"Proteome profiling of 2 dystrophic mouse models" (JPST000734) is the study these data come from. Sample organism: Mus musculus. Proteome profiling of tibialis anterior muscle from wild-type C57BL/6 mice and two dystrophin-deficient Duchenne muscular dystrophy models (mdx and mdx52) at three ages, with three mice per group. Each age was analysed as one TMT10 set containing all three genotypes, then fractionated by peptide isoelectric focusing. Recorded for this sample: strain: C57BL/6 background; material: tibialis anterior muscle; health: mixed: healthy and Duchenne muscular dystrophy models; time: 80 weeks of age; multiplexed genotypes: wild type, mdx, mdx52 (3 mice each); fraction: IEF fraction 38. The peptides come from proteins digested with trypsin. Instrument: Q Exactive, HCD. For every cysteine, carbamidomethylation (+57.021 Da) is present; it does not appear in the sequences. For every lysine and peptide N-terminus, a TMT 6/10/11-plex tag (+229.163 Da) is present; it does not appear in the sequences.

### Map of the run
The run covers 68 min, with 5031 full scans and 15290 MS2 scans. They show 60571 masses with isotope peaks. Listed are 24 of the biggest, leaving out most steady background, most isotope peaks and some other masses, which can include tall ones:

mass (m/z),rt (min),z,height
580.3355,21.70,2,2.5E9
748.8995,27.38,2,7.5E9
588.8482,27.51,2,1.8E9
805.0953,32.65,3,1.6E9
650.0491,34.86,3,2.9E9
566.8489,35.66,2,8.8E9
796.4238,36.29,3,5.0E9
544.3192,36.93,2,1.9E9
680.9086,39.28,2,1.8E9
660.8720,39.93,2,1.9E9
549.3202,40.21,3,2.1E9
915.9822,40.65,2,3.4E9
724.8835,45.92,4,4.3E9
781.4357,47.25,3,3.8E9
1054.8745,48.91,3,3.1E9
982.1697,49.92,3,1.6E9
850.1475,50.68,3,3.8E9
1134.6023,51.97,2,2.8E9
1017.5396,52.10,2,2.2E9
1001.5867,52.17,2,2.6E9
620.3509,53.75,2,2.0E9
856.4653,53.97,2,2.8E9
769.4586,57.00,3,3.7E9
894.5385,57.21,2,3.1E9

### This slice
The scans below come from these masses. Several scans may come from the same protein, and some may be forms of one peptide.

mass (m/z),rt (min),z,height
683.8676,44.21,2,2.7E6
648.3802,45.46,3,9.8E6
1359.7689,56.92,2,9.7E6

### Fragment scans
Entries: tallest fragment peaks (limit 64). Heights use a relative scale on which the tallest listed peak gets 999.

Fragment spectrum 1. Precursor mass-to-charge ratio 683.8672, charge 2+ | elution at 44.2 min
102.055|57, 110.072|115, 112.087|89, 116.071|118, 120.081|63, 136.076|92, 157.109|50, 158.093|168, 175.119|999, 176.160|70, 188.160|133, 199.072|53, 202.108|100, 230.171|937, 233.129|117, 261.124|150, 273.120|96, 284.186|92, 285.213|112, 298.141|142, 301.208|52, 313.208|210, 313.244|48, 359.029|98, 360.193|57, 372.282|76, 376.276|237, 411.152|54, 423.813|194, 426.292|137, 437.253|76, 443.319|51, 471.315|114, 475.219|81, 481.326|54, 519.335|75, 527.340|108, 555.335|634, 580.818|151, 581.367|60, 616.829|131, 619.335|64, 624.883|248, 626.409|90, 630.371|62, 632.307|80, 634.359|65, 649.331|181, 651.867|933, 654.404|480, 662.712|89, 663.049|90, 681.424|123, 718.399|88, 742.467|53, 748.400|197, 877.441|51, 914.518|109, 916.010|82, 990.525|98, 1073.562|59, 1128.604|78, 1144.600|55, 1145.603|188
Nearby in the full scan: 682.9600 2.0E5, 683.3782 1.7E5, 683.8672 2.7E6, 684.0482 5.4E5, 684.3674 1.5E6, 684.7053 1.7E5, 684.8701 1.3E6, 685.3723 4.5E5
Best match: M[+15.9949]LEVPYVDR (0.99)
Source protein: Coagulation factor X (F10, O88947)
Ions assigned:
102.055|57 Imm-E, 110.072|115 ?, 112.087|89 Imm-R-NH3, 116.071|118 ?, 120.081|63 ?, 136.076|92 Imm-Y, 157.109|50 y1-H2O+, 158.093|168 y1-NH3+, 175.119|999 y1+, 176.160|70 ?, 188.160|133 ?, 199.072|53 ?, 202.108|100 ?, 230.171|937 tag ion, 233.129|117 ?, 261.124|150 ?, 273.120|96 y2-NH3+, 284.186|92 ?, 285.213|112 ?, 298.141|142 ?, 301.208|52 ?, 313.208|210 ?, 313.244|48 ?, 359.029|98 ?, 360.193|57 int(VPY), 372.282|76 ?, 376.276|237 ?, 411.152|54 ?, 423.813|194 ?, 426.292|137 b2-CH4SO+, 437.253|76 ?, 443.319|51 ?, 471.315|114 ?, 475.219|81 int(PYVD), 481.326|54 ?, 519.335|75 ?, 527.340|108 ?, 555.335|634 b3-CH4SO+, 580.818|151 ?, 581.367|60 ?, 616.829|131 ?, 619.335|64 b3+, 624.883|248 ?, 626.409|90 ?, 630.371|62 ?, 632.307|80 y5-NH3+, 634.359|65 ?, 649.331|181 y5+, 651.867|933 p-CH4SO++, 654.404|480 b4-CH4SO+, 662.712|89 ?, 663.049|90 ?, 681.424|123 ?, 718.399|88 b4+, 742.467|53 ?, 748.400|197 y6+, 877.441|51 y7+, 914.518|109 b6-CH4SO+, 916.010|82 ?, 990.525|98 y8+, 1073.562|59 ?, 1128.604|78 ?, 1144.600|55 ?, 1145.603|188 ?

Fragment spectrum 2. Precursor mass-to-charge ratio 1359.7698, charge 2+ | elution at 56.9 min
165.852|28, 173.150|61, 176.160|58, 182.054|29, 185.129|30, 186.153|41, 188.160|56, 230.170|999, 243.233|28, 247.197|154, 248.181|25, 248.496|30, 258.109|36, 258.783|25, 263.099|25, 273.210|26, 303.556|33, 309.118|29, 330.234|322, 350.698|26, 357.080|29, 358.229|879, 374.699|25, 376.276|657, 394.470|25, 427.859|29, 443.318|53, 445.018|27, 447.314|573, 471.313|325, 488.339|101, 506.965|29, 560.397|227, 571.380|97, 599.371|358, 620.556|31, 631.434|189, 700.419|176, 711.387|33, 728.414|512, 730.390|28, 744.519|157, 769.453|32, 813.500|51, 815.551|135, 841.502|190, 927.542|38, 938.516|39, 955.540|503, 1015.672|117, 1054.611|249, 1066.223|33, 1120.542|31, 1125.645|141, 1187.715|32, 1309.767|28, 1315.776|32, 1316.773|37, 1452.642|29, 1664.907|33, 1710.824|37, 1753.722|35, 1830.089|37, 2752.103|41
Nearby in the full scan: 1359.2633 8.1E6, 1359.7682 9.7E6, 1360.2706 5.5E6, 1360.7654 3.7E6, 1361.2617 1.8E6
Best match: QLQELNVAYNGAGDTVALALAK selected as M+1 (0.95)
Source protein: NLR family member X1 (Nlrx1, Q3TL44)
Ions assigned:
165.852|28 ?, 173.150|61 ?, 176.160|58 ?, 182.054|29 ?, 185.129|30 int(AL), 186.153|41 ?, 188.160|56 ?, 230.170|999 tag ion, 243.233|28 ?, 247.197|154 ?, 248.181|25 ?, 248.496|30 ?, 258.109|36 int(QE), 258.783|25 ?, 263.099|25 ?, 273.210|26 ?, 303.556|33 ?, 309.118|29 ?, 330.234|322 a1+, 350.698|26 ?, 357.080|29 ?, 358.229|879 b1+, 374.699|25 ?, 376.276|657 y1+, 394.470|25 ?, 427.859|29 ?, 443.318|53 a2+, 445.018|27 ?, 447.314|573 y2+, 471.313|325 b2+, 488.339|101 ?, 506.965|29 ?, 560.397|227 y3+, 571.380|97 a3+, 599.371|358 b3+, 620.556|31 ?, 631.434|189 y4+, 700.419|176 a4+, 711.387|33 b4-NH3+, 728.414|512 b4+, 730.390|28 ?, 744.519|157 y5+, 769.453|32 ?, 813.500|51 a5+, 815.551|135 y6+, 841.502|190 b5+, 927.542|38 a6+, 938.516|39 b6-NH3+, 955.540|503 b6+, 1015.672|117 y8+, 1054.611|249 b7+, 1066.223|33 ?, 1120.542|31 ?, 1125.645|141 b8+, 1187.715|32 y10+, 1309.767|28 ?, 1315.776|32 y12+, 1316.773|37 y12+ iso1, 1452.642|29 ?, 1664.907|33 ?, 1710.824|37 ?, 1753.722|35 ?, 1830.089|37 ?, 2752.103|41 ?

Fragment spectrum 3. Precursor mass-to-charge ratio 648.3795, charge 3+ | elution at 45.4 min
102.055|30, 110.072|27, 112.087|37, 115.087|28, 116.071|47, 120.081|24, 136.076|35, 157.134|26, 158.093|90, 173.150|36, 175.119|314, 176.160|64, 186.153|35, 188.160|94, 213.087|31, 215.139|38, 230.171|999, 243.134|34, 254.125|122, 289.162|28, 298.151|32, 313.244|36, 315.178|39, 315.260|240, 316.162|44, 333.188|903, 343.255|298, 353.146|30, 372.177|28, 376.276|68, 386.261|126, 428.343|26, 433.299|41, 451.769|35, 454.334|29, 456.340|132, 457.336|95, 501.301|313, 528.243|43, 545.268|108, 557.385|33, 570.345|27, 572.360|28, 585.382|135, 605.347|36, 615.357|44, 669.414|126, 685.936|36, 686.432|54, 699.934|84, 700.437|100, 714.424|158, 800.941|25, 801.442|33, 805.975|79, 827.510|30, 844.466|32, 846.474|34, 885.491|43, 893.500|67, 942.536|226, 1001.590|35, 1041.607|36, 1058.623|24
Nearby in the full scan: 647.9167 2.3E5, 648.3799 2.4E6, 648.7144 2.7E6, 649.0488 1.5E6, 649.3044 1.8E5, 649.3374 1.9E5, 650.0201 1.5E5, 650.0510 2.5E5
Best match: IIEELDVKPDGTR (0.99)
Source protein: Collagen alpha-3(VI) chain (Col6a3, E9PWQ3)
Ions assigned:
102.055|30 Imm-E, 110.072|27 ?, 112.087|37 Imm-R-NH3, 115.087|28 ?, 116.071|47 ?, 120.081|24 ?, 136.076|35 ?, 157.134|26 ?, 158.093|90 y1-NH3+, 173.150|36 ?, 175.119|314 y1+, 176.160|64 ?, 186.153|35 ?, 188.160|94 ?, 213.087|31 int(PD), 215.139|38 int(IE-CO), 230.171|999 tag ion, 243.134|34 int(IE), 254.125|122 ?, 289.162|28 ?, 298.151|32 ?, 313.244|36 ?, 315.178|39 y3-H2O+, 315.260|240 a1+, 316.162|44 y3-NH3+, 333.188|903 y3+, 343.255|298 b1+, 353.146|30 ?, 372.177|28 int(IEE), 376.276|68 ?, 386.261|126 ?, 428.343|26 a2+, 433.299|41 ?, 451.769|35 y6++, 454.334|29 ?, 456.340|132 b2+, 457.336|95 int(VK), 501.301|313 y7++, 528.243|43 y5-NH3+, 545.268|108 y5+, 557.385|33 a3+, 570.345|27 int(KPD), 572.360|28 int(DVK), 585.382|135 b3+, 605.347|36 ?, 615.357|44 y9++, 669.414|126 int(DVKP), 685.936|36 ?, 686.432|54 a4+, 699.934|84 b8++, 700.437|100 b8++ iso1, 714.424|158 b4+, 800.941|25 y12++, 801.442|33 y12++ iso1, 805.975|79 b10++, 827.510|30 b5+, 844.466|32 ?, 846.474|34 ?, 885.491|43 ?, 893.500|67 ?, 942.536|226 b6+, 1001.590|35 y7+, 1041.607|36 b7+, 1058.623|24 ?

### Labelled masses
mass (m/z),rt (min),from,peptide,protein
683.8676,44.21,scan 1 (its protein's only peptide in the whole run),M[+15.9949]LEVPYVDR,F10 (rests on one peptide)
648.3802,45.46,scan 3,IIEELDVKPDGTR,Col6a3
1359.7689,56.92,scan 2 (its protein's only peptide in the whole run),QLQELNVAYNGAGDTVALALAK selected as M+1,Nlrx1 (rests on one peptide)